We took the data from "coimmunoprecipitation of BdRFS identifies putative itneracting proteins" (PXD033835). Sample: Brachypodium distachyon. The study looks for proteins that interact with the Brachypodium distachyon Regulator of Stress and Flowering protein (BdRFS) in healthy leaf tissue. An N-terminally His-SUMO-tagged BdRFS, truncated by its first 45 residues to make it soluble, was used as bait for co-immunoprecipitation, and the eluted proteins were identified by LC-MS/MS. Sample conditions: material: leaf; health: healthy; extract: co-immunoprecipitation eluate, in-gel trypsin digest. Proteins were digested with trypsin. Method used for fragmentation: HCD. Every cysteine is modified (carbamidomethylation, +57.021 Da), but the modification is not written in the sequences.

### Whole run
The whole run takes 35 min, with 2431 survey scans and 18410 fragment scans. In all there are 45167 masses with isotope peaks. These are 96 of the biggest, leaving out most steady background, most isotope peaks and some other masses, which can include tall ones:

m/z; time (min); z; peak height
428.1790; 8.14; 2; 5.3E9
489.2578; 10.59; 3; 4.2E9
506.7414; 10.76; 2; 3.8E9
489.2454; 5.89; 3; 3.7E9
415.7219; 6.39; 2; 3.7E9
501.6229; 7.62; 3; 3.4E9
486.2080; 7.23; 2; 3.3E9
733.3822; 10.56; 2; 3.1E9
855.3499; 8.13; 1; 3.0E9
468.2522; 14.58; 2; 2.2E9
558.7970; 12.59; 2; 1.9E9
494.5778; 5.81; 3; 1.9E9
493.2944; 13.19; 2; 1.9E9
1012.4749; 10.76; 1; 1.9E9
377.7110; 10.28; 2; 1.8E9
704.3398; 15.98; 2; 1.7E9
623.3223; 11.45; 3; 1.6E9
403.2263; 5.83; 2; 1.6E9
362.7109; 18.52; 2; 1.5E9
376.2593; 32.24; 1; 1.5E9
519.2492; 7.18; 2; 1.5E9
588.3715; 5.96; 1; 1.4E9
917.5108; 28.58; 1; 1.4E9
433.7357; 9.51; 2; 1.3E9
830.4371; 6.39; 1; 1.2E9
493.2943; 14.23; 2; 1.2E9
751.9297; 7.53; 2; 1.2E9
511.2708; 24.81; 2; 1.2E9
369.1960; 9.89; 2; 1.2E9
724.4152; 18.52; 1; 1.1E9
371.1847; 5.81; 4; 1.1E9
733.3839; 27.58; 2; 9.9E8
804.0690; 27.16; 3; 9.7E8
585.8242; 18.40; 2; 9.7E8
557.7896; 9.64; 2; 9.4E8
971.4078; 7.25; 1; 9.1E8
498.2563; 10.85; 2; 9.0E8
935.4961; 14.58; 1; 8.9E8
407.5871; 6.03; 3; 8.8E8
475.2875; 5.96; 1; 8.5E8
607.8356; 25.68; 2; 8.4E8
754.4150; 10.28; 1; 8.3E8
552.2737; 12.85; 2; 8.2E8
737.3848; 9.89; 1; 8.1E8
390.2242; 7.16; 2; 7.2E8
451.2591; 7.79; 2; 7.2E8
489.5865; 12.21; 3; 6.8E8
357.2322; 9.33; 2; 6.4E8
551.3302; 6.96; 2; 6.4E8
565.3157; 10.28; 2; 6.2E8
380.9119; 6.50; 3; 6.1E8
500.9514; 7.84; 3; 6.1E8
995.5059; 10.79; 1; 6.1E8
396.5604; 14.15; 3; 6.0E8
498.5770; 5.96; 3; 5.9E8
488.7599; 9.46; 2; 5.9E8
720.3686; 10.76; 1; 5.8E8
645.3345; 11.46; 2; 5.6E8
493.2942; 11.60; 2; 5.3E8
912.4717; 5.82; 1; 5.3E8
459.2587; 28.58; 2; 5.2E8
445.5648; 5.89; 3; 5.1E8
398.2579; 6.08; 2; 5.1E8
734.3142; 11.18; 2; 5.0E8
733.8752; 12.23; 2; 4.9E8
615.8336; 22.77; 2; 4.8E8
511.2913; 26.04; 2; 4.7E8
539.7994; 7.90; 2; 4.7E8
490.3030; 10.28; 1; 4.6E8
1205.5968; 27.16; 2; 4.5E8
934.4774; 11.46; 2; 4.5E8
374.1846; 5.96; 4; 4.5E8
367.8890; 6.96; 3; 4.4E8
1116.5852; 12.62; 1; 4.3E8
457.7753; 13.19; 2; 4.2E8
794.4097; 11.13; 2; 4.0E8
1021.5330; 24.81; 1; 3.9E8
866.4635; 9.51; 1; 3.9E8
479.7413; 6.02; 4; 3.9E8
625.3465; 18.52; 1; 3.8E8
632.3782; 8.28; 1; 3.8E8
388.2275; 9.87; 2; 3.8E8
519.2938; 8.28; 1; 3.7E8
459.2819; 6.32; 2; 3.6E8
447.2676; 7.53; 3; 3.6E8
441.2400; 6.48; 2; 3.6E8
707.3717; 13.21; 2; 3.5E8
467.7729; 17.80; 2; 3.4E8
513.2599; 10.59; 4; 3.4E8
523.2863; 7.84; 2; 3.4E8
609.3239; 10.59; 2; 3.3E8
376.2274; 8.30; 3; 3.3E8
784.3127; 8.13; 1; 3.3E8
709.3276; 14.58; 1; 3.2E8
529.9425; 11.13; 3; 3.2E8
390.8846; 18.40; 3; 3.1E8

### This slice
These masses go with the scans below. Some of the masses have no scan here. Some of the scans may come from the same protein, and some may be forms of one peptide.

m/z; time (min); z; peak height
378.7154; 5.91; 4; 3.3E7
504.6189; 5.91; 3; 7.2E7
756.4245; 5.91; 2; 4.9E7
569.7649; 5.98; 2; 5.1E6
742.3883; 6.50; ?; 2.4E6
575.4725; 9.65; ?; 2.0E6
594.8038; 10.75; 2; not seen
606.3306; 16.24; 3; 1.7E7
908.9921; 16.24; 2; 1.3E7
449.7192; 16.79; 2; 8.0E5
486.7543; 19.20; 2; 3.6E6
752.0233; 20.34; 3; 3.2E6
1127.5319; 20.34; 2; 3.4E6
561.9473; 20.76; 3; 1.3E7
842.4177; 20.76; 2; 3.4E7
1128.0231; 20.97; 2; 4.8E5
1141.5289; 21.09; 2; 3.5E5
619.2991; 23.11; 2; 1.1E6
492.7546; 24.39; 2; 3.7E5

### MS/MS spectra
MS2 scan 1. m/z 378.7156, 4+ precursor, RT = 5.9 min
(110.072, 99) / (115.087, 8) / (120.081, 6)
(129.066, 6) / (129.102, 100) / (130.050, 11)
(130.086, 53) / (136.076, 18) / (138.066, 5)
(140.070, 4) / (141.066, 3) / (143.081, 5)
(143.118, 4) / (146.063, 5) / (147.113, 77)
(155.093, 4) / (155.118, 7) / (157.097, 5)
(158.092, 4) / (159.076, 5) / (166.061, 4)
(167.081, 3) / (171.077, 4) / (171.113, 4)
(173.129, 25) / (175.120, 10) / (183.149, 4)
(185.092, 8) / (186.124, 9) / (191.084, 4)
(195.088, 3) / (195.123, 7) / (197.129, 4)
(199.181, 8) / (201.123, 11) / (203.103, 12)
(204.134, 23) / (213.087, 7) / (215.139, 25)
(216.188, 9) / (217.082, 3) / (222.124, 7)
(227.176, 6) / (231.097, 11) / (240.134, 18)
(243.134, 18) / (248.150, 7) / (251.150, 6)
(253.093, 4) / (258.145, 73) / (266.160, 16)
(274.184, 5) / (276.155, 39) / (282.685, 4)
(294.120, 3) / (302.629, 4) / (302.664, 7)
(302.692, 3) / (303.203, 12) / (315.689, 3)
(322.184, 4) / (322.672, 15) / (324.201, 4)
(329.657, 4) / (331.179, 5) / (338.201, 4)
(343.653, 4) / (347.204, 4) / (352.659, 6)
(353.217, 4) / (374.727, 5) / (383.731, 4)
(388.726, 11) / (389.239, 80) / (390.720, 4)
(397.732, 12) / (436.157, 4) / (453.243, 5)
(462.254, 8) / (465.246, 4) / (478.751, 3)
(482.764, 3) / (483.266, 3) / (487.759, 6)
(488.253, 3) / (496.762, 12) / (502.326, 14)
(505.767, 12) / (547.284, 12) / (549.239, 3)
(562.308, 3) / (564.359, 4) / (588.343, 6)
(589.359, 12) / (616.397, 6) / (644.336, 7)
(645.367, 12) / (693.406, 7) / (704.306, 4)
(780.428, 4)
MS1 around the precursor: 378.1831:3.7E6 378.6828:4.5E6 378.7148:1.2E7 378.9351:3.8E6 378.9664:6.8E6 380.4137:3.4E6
Peaks accounted for:
y_1	147.113
y_2	276.155
y_3	389.239
y_3(2+)	195.123
y_4	502.326
y_5	589.359
b_2	266.160
b_5	564.359
b_5(2+)	282.685
b_6	693.406
b_6(2+)	347.204
b_7(2+)	397.732
b_8(2+)	462.254
b_9(2+)	505.767
b_10(2+)	562.308
y_1-18	129.102
y_1-17	130.086
y_2-18	258.145
b_2-18	248.150
b_6-18(2+)	338.201
b_7-18(2+)	388.726
b_8-18(2+)	453.243
b_9-18(2+)	496.762
int. SL-28	173.129
int. KG	186.124
int. LL-28	199.181
int. SL	201.123
int. ET-28	203.103
int. ET-18	213.087
int. LE-28	215.139
int. ES	217.082
int. LL	227.176
int. ET	231.097
int. LE	243.134
imm(H)	110.072
Leading candidate: HKGKLETESLLEK
P(correct): 99%

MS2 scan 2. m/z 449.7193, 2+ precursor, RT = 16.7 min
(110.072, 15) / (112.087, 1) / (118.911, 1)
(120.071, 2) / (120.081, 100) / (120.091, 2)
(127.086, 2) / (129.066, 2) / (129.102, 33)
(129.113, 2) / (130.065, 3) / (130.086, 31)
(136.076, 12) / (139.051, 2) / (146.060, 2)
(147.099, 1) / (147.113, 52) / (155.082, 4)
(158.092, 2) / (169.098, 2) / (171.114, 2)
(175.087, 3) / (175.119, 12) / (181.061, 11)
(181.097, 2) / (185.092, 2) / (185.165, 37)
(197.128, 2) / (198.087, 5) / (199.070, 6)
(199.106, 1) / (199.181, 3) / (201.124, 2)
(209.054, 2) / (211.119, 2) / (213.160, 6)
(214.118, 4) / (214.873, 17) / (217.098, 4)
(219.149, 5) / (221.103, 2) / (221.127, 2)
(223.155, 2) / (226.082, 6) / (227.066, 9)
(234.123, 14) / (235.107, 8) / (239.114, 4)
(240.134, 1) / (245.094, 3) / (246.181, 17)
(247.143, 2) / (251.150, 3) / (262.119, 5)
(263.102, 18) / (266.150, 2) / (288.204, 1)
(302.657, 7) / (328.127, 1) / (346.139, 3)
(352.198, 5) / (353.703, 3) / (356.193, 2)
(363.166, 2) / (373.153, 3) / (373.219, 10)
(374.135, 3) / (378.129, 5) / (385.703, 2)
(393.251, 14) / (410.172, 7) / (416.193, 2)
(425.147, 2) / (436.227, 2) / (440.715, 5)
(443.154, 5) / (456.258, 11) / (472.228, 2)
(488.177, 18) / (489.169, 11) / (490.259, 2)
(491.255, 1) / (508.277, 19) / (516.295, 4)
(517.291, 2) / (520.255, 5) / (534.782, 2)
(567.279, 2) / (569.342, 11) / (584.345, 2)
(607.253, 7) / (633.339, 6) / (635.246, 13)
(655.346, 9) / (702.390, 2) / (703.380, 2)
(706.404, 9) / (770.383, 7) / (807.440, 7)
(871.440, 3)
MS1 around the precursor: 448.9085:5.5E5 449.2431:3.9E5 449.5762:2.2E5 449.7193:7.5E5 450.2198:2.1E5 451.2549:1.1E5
Peaks accounted for:
y_1	147.113
y_2	246.181
y_3	393.251
y_4	508.277
y_5	655.346
y_1-18	129.102
y_1-17	130.086
y_4-17	491.255
b_2-18	226.082
b_2-17	227.066
b_3-18	373.153
b_3-17	374.135
b_4-18	488.177
b_5-18	635.246
a_3	363.166
p-18(2+)	440.715
int. FV-28	219.149
int. DF-28	235.107
int. FV	247.143
int. DF	263.102
int. DFD	378.129
int. FDF	410.172
imm(F)	120.081
Leading candidate: QDFDFVK
P(correct): 99%

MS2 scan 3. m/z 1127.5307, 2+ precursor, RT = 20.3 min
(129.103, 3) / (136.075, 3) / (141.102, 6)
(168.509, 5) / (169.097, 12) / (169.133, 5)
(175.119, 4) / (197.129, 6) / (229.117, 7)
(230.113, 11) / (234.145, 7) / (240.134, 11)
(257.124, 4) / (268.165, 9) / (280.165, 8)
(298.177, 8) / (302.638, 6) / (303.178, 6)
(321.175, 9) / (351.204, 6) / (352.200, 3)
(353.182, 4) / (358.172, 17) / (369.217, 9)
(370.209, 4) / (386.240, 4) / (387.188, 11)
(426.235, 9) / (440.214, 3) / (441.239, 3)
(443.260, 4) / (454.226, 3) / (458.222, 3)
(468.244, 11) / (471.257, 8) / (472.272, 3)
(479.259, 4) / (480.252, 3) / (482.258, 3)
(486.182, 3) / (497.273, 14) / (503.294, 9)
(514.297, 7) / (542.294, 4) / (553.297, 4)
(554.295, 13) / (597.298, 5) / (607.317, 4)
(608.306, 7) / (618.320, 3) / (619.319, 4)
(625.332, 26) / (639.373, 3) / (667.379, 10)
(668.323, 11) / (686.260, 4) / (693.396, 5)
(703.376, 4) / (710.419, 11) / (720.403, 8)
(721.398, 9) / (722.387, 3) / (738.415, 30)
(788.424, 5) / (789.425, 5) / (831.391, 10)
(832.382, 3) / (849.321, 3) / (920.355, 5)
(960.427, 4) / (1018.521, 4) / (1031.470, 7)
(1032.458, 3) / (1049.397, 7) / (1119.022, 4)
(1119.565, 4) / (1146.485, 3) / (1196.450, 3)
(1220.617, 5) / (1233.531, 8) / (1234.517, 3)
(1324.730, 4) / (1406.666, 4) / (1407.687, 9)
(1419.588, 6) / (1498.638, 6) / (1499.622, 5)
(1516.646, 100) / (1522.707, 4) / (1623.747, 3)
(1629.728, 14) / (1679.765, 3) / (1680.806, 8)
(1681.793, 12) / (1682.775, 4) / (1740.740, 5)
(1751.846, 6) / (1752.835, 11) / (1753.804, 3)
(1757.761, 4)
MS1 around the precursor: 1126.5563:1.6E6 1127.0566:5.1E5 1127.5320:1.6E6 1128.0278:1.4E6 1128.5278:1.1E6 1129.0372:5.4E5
Peaks accounted for:
y_2	234.145
y_3	321.175
y_4	468.244
y_6	668.323
y_7	831.391
y_8	960.427
y_9	1031.470
y_10	1146.485
y_11	1233.531
y_13	1419.588
y_14	1516.646
y_15	1629.728
b_2	169.097
b_3	268.165
b_4	369.217
b_5	497.273
b_6	625.332
b_7	738.415
y_1-18	129.103
y_14-18	1498.638
y_14-17	1499.622
y_16-17	1740.740
b_4-18	351.204
b_5-18	479.259
b_5-17	480.252
b_6-18	607.317
b_6-17	608.306
b_7-18	720.403
b_7-17	721.398
a_2	141.102
a_7	710.419
p-17(2+)	1119.022
int. PV-28	169.133
int. PV	197.129
int. TQ	230.113
int. QQ	257.124
int. PVT-18	280.165
int. PVT	298.177
int. TQQ	358.172
int. QQL	370.209
int. PVTQ	426.235
int. TQQL	471.257
int. PGESD	486.182
int. PVTQQ	554.295
int. PVTQQL	667.379
imm(Y)	136.075
Leading candidate: APVTQQLPGESDAEYAEFSSK
P(correct): 99%

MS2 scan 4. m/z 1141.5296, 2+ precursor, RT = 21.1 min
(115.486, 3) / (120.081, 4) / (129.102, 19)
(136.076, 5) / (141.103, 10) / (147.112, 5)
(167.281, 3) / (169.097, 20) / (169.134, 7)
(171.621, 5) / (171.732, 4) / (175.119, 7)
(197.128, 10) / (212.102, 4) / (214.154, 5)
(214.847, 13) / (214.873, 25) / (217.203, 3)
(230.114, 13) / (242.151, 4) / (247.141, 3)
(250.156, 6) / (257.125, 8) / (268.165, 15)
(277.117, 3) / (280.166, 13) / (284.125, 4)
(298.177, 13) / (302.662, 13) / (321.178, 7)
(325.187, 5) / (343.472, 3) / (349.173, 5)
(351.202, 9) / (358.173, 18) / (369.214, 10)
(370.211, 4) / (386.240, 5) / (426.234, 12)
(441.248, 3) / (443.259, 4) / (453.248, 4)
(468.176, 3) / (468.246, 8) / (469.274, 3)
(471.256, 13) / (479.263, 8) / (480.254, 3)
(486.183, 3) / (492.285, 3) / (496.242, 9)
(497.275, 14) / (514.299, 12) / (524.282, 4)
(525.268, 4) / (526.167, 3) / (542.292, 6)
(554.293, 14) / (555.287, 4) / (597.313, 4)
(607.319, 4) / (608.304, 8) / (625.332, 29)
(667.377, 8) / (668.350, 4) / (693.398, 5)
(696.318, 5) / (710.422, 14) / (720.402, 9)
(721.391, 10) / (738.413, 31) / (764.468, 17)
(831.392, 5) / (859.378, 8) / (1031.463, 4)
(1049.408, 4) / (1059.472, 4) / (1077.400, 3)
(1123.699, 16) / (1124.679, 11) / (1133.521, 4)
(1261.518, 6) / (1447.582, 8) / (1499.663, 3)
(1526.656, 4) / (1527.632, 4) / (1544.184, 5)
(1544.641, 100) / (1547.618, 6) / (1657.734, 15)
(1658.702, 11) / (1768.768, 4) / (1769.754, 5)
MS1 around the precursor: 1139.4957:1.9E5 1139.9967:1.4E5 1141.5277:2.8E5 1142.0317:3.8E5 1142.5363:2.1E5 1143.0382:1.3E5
Peaks accounted for:
y_1	147.112
y_3	349.173
y_4	496.242
y_6	696.318
y_7	859.378
y_9	1059.472
y_11	1261.518
y_13	1447.582
y_14	1544.641
y_15	1657.734
b_2	169.097
b_3	268.165
b_4	369.214
b_5	497.275
b_6	625.332
b_7	738.413
y_1-18	129.102
y_14-18	1526.656
y_14-17	1527.632
b_3-18	250.156
b_4-18	351.202
b_5-18	479.263
b_5-17	480.254
b_6-18	607.319
b_6-17	608.304
b_7-18	720.402
b_7-17	721.391
b_17-18	1768.768
b_17-17	1769.754
a_2	141.103
a_5	469.274
a_7	710.422
int. PV-28	169.134
int. PV	197.128
int. TQ-18	212.102
int. QL-28	214.154
int. TQ	230.114
int. QL	242.151
int. QQ	257.125
int. EF	277.117
int. PVT-18	280.166
int. PGE	284.125
int. PVT	298.177
int. TQQ	358.173
int. QQL	370.211
int. PVTQ	426.234
int. TQQL	471.256
int. PGESD	486.183
int. PVTQQ	554.293
int. PVTQQL	667.377
imm(F)	120.081
imm(Y)	136.076
Leading candidate: APVTQQLPGESDAEYAEFS(+27.99)SK
P(correct): 40%
Other possibilities: APVTQQLPGESDAEYAEFSS(+27.99)K 40%; another sequence or form 20%
Positional isomers that this scan does not fully resolve.

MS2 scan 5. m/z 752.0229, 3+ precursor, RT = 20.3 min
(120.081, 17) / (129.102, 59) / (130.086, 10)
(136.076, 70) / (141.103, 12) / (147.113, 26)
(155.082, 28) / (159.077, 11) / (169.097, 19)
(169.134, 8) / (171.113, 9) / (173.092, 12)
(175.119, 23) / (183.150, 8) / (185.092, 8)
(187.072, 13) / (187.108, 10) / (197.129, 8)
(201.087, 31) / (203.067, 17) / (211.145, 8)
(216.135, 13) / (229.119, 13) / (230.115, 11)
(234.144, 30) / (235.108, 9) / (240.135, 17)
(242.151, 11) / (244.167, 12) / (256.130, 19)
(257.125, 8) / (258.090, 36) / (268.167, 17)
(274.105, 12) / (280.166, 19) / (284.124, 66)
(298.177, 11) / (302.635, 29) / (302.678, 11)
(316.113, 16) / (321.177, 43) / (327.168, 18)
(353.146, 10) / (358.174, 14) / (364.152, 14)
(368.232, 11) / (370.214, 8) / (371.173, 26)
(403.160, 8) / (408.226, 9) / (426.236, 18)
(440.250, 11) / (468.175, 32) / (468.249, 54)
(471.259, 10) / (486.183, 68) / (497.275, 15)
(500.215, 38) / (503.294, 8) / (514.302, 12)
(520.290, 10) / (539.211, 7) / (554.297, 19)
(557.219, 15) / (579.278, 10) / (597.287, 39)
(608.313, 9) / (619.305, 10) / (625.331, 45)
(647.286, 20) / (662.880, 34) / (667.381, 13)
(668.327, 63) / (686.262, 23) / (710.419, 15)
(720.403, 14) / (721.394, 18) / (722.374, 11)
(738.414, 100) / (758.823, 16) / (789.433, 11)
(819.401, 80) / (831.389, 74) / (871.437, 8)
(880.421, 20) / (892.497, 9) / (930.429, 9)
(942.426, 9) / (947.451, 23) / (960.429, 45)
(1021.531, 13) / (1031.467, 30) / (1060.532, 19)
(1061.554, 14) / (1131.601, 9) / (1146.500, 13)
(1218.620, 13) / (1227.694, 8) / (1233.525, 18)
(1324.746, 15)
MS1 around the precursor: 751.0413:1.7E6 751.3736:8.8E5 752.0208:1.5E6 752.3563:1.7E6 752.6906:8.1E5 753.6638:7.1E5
Same neutral mass as scan 3, at another charge and at about the same time. Shared peaks include that scan's y_3, y_4, y_6, y_7, y_8, y_9, y_10 and y_11.
Peaks accounted for:
y_1	147.113
y_2	234.144
y_3	321.177
y_4	468.249
y_5	597.287
y_6	668.327
y_7	831.389
y_8	960.429
y_9	1031.467
y_10	1146.500
y_11	1233.525
y_14(2+)	758.823
b_2	169.097
b_3	268.167
b_5	497.275
b_6	625.331
b_7	738.414
b_9	892.497
b_10	1021.531
y_1-18	129.102
y_1-17	130.086
y_2-18	216.135
y_5-18	579.278
y_8-18	942.426
b_7-18	720.403
b_7-17	721.394
a_2	141.103
a_7	710.419
int. PG	155.082
int. GE-28	159.077
int. PV-28	169.134
int. AE-28	173.092
int. LP-28	183.150
int. GE	187.072
int. PV	197.129
int. AE	201.087
int. SD	203.067
int. LP	211.145
int. TQ	230.115
int. YA	235.108
int. QL	242.151
int. QQ	257.125
int. GES	274.105
int. PVT-18	280.166
int. PGE	284.124
int. PVT	298.177
int. DAE	316.113
int. TQQ	358.174
int. AEY	364.152
int. PVTQ	426.236
int. TQQL	471.259
int. PGESD	486.183
int. PVTQQ	554.297
int. PGESDA	557.219
int. PVTQQL	667.381
imm(F)	120.081
imm(Y)	136.076
Leading candidate: APVTQQLPGESDAEYAEFSSK
P(correct): 99%

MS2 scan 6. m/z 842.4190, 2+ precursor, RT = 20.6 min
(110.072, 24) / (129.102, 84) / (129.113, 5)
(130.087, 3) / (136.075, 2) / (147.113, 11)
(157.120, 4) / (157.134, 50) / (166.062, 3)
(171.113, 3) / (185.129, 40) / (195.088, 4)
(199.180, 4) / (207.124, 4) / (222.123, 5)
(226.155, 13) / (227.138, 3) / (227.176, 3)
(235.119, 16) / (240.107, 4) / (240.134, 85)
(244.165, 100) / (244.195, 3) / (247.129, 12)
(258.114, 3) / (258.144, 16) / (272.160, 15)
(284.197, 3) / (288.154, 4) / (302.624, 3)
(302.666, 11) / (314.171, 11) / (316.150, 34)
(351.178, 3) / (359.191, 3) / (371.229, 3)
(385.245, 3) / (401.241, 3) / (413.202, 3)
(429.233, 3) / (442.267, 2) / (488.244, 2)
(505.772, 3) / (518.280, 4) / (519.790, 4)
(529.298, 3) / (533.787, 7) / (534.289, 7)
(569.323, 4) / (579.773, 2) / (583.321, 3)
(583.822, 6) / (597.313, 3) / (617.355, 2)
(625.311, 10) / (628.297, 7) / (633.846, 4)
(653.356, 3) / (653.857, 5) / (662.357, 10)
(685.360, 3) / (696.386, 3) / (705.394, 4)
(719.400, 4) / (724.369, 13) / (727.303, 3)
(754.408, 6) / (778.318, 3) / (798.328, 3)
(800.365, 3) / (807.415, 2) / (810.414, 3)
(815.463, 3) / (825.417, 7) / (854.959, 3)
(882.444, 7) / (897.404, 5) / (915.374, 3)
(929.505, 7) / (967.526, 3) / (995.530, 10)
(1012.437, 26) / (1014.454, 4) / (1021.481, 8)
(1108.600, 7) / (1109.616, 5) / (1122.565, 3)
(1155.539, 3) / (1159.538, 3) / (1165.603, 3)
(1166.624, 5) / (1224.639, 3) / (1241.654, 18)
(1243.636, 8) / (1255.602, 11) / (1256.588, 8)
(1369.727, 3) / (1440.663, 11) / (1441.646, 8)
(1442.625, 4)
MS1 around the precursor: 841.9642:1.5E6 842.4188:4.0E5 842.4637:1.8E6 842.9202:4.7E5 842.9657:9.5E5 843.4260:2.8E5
Peaks accounted for:
y_1	147.113
y_2	244.165
y_3	359.191
y_5	529.298
y_9	1021.481
y_10(2+)	579.773
y_11	1255.602
y_11(2+)	628.297
b_3	316.150
b_4	429.233
b_7	810.414
b_10	1155.539
b_13	1440.663
y_1-18	129.102
y_1-17	130.087
y_2-18	226.155
y_2-17	227.138
a_3	288.154
a_4	401.241
int. PHFETD	727.303
imm(H)	110.072
Leading candidate: SDLLPHFETDAVDPK
P(correct): 99%

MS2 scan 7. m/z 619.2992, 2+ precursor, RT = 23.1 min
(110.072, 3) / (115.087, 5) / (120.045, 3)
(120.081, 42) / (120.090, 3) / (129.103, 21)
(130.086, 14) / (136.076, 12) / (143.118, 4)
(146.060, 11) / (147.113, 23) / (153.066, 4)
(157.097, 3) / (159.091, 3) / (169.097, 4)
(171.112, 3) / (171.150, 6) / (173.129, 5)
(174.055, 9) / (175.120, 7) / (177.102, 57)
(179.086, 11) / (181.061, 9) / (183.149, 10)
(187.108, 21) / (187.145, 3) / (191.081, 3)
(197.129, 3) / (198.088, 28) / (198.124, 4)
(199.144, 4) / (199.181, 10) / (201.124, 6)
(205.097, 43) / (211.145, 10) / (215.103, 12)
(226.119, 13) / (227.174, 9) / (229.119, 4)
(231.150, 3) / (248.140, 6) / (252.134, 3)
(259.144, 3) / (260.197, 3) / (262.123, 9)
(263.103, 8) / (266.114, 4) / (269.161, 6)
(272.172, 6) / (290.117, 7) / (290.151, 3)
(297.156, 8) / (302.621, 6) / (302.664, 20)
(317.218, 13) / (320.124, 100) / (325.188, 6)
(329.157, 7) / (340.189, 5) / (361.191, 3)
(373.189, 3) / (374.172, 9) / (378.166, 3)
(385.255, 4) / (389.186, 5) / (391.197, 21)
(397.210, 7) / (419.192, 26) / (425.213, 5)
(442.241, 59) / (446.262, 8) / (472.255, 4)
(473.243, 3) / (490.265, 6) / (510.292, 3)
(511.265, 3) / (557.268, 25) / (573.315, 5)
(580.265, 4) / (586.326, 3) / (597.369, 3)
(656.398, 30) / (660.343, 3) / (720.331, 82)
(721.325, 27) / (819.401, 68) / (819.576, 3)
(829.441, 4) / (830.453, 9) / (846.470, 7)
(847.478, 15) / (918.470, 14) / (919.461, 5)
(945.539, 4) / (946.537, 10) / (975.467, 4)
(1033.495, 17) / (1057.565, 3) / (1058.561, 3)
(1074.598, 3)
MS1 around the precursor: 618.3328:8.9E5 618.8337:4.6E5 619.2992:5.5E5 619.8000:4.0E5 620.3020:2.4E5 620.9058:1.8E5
Peaks accounted for:
y_1	175.120
y_3	329.157
y_4	442.241
y_5	557.268
y_6	720.331
y_7	819.401
y_8	918.470
y_9	1033.495
b_2	205.097
b_3	320.124
b_4	419.192
y_4-17	425.213
a_2	177.102
a_4	391.197
int. VV-28	171.150
int. DV-28	187.108
int. VV	199.144
int. DI-28	201.124
int. DV	215.103
int. DI	229.119
int. FD	263.103
int. VYD	378.166
imm(F)	120.081
imm(Y)	136.076
Leading candidate: GFDVVYDIN(-17.03)GR
P(correct): 70%
Other possibilities: another sequence or form 30%

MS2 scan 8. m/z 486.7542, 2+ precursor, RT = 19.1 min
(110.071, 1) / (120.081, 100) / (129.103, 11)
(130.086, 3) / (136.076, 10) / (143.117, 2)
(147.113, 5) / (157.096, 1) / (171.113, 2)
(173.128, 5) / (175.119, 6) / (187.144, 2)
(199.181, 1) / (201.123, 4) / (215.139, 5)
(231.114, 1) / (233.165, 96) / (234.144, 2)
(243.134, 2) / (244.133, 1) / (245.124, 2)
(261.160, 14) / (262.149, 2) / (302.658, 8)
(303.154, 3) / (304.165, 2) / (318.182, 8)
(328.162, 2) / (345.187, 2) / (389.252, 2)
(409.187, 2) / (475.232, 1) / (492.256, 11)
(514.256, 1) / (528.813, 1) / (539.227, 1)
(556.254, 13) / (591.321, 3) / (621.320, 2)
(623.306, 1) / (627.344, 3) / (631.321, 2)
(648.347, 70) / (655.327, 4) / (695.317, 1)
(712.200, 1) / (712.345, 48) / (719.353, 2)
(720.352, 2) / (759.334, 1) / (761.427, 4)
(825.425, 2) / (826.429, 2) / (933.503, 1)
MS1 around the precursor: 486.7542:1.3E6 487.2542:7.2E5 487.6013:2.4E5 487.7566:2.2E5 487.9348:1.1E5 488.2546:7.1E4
Peaks accounted for:
y_1	175.119
y_2	262.149
y_3	409.187
y_4	556.254
y_5	655.327
y_5(2+)	328.162
y_6	712.345
y_7	825.425
b_2	261.160
b_3	318.182
y_2-17	245.124
y_3-64	345.187
y_4-64	492.256
y_4-17	539.227
y_5-64	591.321
y_6-64	648.347
y_6-17	695.317
y_7-64	761.427
a_2	233.165
int. GV-28	129.103
int. IG-28	143.117
int. GV	157.096
int. IG	171.113
int. GVF	304.165
imm(F)	120.081
Leading candidate: FIGVFM(+15.99)SR
P(correct): 99%

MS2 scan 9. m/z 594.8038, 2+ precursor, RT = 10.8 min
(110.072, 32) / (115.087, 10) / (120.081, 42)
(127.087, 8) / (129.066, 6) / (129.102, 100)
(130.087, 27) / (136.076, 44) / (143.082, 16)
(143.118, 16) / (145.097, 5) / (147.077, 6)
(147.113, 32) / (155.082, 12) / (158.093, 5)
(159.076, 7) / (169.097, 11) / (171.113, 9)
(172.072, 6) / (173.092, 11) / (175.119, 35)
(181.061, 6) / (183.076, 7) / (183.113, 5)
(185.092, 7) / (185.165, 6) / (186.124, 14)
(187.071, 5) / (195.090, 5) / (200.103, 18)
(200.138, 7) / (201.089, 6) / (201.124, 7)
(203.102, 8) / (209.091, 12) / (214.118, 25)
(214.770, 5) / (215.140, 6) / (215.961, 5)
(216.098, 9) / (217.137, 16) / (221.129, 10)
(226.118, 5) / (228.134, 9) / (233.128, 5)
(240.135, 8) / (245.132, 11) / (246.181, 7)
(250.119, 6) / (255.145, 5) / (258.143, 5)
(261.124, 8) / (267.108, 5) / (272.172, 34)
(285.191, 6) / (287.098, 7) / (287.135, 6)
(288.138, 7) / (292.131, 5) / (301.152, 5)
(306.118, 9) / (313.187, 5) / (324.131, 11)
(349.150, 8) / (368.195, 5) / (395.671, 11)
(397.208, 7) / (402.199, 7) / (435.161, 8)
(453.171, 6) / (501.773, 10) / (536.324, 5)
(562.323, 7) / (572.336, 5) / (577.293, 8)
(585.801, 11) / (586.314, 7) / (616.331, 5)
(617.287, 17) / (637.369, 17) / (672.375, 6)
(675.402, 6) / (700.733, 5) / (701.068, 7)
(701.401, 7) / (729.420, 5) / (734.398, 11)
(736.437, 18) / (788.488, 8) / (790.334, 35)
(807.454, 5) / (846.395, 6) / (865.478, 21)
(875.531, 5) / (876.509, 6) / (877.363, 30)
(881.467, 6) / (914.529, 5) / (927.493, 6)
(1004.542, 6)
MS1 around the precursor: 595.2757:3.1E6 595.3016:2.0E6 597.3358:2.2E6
Peaks accounted for:
y_1	175.119
y_4	536.324
y_5	637.369
y_6	736.437
y_7	865.478
y_8(2+)	501.773
b_2	187.071
b_3	324.131
b_4	453.171
y_1-17	158.093
b_3-18	306.118
b_4-18	435.161
a_2	159.076
p-18(2+)	585.801
imm(H)	110.072
imm(F)	120.081
Leading candidate: EGHQ(+0.98)VTLFTR
P(correct): 99%

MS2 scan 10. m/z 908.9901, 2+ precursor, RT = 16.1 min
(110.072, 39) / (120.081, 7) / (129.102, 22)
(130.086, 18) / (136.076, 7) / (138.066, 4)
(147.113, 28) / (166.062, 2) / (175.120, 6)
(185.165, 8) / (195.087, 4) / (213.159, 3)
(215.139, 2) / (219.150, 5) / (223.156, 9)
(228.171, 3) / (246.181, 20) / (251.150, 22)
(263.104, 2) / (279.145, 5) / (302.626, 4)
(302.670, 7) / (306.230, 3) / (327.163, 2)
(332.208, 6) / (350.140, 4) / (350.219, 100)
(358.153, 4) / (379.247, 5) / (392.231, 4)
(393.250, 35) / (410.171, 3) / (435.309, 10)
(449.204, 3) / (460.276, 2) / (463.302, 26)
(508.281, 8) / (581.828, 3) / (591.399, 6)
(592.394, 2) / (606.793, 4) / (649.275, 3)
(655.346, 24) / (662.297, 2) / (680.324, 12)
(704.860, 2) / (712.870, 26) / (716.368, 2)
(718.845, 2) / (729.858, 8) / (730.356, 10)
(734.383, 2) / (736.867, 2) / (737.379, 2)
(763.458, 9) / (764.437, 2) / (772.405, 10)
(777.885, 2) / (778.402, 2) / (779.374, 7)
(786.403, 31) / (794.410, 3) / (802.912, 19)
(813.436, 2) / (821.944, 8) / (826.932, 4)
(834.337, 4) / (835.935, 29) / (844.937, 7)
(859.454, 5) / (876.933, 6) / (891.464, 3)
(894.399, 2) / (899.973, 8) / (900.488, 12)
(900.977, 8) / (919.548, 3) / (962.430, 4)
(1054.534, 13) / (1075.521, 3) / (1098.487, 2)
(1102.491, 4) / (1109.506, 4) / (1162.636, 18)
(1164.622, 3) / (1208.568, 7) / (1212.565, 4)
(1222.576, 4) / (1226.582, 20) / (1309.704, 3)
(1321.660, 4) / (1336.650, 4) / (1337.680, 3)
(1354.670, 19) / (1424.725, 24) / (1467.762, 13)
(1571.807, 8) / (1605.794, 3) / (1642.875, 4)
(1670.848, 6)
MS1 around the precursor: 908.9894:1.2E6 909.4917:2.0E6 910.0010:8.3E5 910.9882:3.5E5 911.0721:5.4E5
Compared with scan 2, the neutral mass is about 918.54 Da heavier. Shared peaks include that scan's y_1, y_2, y_3, y_4 and y_5.
Peaks accounted for:
y_1	147.113
y_2	246.181
y_3	393.250
y_4	508.281
y_5	655.346
y_8	1054.534
y_10	1226.582
y_11	1354.670
y_12	1467.762
y_12(2+)	734.383
y_13(2+)	802.912
y_14(2+)	859.454
b_2	213.159
b_3	350.219
b_4	463.302
b_5	591.399
b_8	919.548
b_8(2+)	460.276
b_10	1162.636
b_10(2+)	581.828
b_11	1309.704
b_12	1424.725
b_12(2+)	712.870
b_13	1571.807
b_13(2+)	786.403
b_14	1670.848
b_14(2+)	835.935
y_1-18	129.102
y_1-17	130.086
y_2-18	228.171
y_10-18	1208.568
y_11-18	1336.650
b_3-18	332.208
b_13-17(2+)	777.885
b_14-18(2+)	826.932
a_2	185.165
a_4	435.309
a_14	1642.875
p-18(2+)	899.973
int. LH-28	223.156
int. LH	251.150
int. DF	263.104
int. HLK	379.247
int. FDF	410.171
imm(H)	110.072
imm(F)	120.081
Leading candidate: VLHLKGDRQDFDFVK
P(correct): 99%

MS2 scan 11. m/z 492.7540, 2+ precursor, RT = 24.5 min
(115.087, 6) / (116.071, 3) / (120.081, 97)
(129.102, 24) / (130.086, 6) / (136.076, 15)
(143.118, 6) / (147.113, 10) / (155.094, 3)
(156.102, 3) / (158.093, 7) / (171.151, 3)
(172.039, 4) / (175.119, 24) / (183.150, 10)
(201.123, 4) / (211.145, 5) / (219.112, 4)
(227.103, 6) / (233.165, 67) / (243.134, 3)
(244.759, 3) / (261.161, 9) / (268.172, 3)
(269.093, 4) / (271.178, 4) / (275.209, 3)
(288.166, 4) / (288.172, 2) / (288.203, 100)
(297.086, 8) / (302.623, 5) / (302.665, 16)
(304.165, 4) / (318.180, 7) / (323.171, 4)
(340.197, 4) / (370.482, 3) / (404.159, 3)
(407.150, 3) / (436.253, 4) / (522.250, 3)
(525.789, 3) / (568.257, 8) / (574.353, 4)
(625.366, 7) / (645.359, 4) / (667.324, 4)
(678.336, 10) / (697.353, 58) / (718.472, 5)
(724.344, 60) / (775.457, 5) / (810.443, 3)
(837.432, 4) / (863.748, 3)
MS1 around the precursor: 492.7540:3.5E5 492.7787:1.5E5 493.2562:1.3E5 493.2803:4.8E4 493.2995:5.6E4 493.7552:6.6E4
Against scan 8, this peptide measures about 12.00 Da heavier. The peaks in common include scan 8's b_2, b_3 and y_1. Shifted by that mass: scan 8's y_4 to 568.257, y_5 to 667.324, y_6 to 724.344, y_7 to 837.432.
Peaks accounted for:
y_1	175.119
y_4	568.257
y_5	667.324
y_6	724.344
y_7	837.432
b_2	261.161
b_3	318.180
y_1-17	158.093
y_3-17	404.159
a_2	233.165
int. GVF	304.165
imm(F)	120.081
Leading candidate: FIGVFMS(+27.99)R
P(correct): 85%
Other possibilities: another sequence or form 15%

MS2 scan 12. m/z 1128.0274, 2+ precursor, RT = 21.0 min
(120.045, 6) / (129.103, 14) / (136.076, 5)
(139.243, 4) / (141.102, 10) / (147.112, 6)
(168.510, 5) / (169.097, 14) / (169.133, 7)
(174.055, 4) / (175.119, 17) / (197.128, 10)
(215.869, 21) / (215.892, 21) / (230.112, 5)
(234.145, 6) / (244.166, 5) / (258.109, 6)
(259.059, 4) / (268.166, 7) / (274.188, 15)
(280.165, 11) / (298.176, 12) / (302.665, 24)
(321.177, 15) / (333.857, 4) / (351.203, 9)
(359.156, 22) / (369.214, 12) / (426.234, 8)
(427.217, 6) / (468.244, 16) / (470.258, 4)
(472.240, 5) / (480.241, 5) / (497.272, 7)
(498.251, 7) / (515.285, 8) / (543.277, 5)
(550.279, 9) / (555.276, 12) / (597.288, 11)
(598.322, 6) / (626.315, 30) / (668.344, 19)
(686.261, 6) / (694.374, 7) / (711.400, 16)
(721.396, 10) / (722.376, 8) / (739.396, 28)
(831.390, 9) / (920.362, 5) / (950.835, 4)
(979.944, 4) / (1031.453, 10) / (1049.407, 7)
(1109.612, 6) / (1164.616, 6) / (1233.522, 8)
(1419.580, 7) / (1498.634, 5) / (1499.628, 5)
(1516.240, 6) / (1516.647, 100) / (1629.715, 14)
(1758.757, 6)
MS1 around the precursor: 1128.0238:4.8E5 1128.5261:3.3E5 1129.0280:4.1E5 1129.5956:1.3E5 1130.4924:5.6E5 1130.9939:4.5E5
Compared with scan 5, this peptide measures about 0.99 Da heavier. The peaks in common include that scan's y_1, y_2, y_3, y_4, y_5, y_7, y_9 and y_11. Moved by the same mass: scan 5's b_6 to 626.315, b_7 to 739.396.
Peaks accounted for:
y_1	147.112
y_2	234.145
y_3	321.177
y_4	468.244
y_5	597.288
y_7	831.390
y_9	1031.453
y_11	1233.522
y_13	1419.580
y_14	1516.647
y_15	1629.715
y_16	1758.757
b_2	169.097
b_3	268.166
b_4	369.214
b_5	497.272
b_6	626.315
b_7	739.396
y_1-18	129.103
y_14-18	1498.634
y_14-17	1499.628
b_4-18	351.203
b_5-17	480.241
b_7-18	721.396
b_7-17	722.376
a_2	141.102
a_6	598.322
a_7	711.400
int. PV-28	169.133
int. PV	197.128
int. TQ	230.112
int. QQ(+0.98)	258.109
int. PVT-18	280.165
int. PVT	298.176
int. TQQ(+0.98)	359.156
int. PVTQ	426.234
int. TQQ(+0.98)L	472.240
int. PVTQQ(+0.98)	555.276
imm(Y)	136.076
Leading candidate: APVTQQ(+0.98)LPGESDAEYAEFSSK
P(correct): 50%
Other possibilities: APVTQ(+0.98)QLPGESDAEYAEFSSK 45%
Positional isomers that this scan does not fully resolve.

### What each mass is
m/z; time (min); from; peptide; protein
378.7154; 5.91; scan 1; HKGKLETESLLEK; NAD-dependent epimerase/dehydratase domain-containing protein (I1IIN2)
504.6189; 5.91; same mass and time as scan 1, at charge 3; HKGKLETESLLEK; NAD-dependent epimerase/dehydratase domain-containing protein (I1IIN2)
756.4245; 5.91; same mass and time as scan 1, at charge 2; HKGKLETESLLEK; NAD-dependent epimerase/dehydratase domain-containing protein (I1IIN2)
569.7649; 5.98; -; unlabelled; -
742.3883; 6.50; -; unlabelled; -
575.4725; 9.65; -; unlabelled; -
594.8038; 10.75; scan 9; EGHQ(+0.98)VTLFTR; NAD-dependent epimerase/dehydratase domain-containing protein (I1IIN2)
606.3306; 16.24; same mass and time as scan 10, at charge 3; VLHLKGDRQDFDFVK; NAD-dependent epimerase/dehydratase domain-containing protein (I1IIN2)
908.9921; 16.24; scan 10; VLHLKGDRQDFDFVK; NAD-dependent epimerase/dehydratase domain-containing protein (I1IIN2)
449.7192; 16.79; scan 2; QDFDFVK; NAD-dependent epimerase/dehydratase domain-containing protein (I1IIN2)
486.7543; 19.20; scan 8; FIGVFM(+15.99)SR; NAD-dependent epimerase/dehydratase domain-containing protein (I1IIN2)
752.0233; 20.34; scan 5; APVTQQLPGESDAEYAEFSSK; NAD-dependent epimerase/dehydratase domain-containing protein (I1IIN2)
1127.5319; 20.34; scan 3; APVTQQLPGESDAEYAEFSSK; NAD-dependent epimerase/dehydratase domain-containing protein (I1IIN2)
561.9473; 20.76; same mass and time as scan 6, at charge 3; SDLLPHFETDAVDPK; NAD-dependent epimerase/dehydratase domain-containing protein (I1IIN2)
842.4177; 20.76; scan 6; SDLLPHFETDAVDPK; NAD-dependent epimerase/dehydratase domain-containing protein (I1IIN2)
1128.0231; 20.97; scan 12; APVTQQ(+0.98)LPGESDAEYAEFSSK (site uncertain); NAD-dependent epimerase/dehydratase domain-containing protein (I1IIN2)
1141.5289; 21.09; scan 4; APVTQQLPGESDAEYAEFS(+27.99)SK (site uncertain); NAD-dependent epimerase/dehydratase domain-containing protein (I1IIN2)
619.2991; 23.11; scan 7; GFDVVYDIN(-17.03)GR (uncertain); NAD-dependent epimerase/dehydratase domain-containing protein (I1IIN2), if the peptide is right
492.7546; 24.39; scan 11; FIGVFMS(+27.99)R; NAD-dependent epimerase/dehydratase domain-containing protein (I1IIN2)

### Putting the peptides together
- Scans 1, 2, 3, 4, 5, 6, 8, 9, 10, 11 and 12: 7 peptides of NAD-dependent epimerase/dehydratase domain-containing protein (LOC100821428, I1IIN2). These scans cover residues 64-71, 76-85, 88-123, 170-184 and 187-199 of its 378 residues. Scan 7 may belong here too.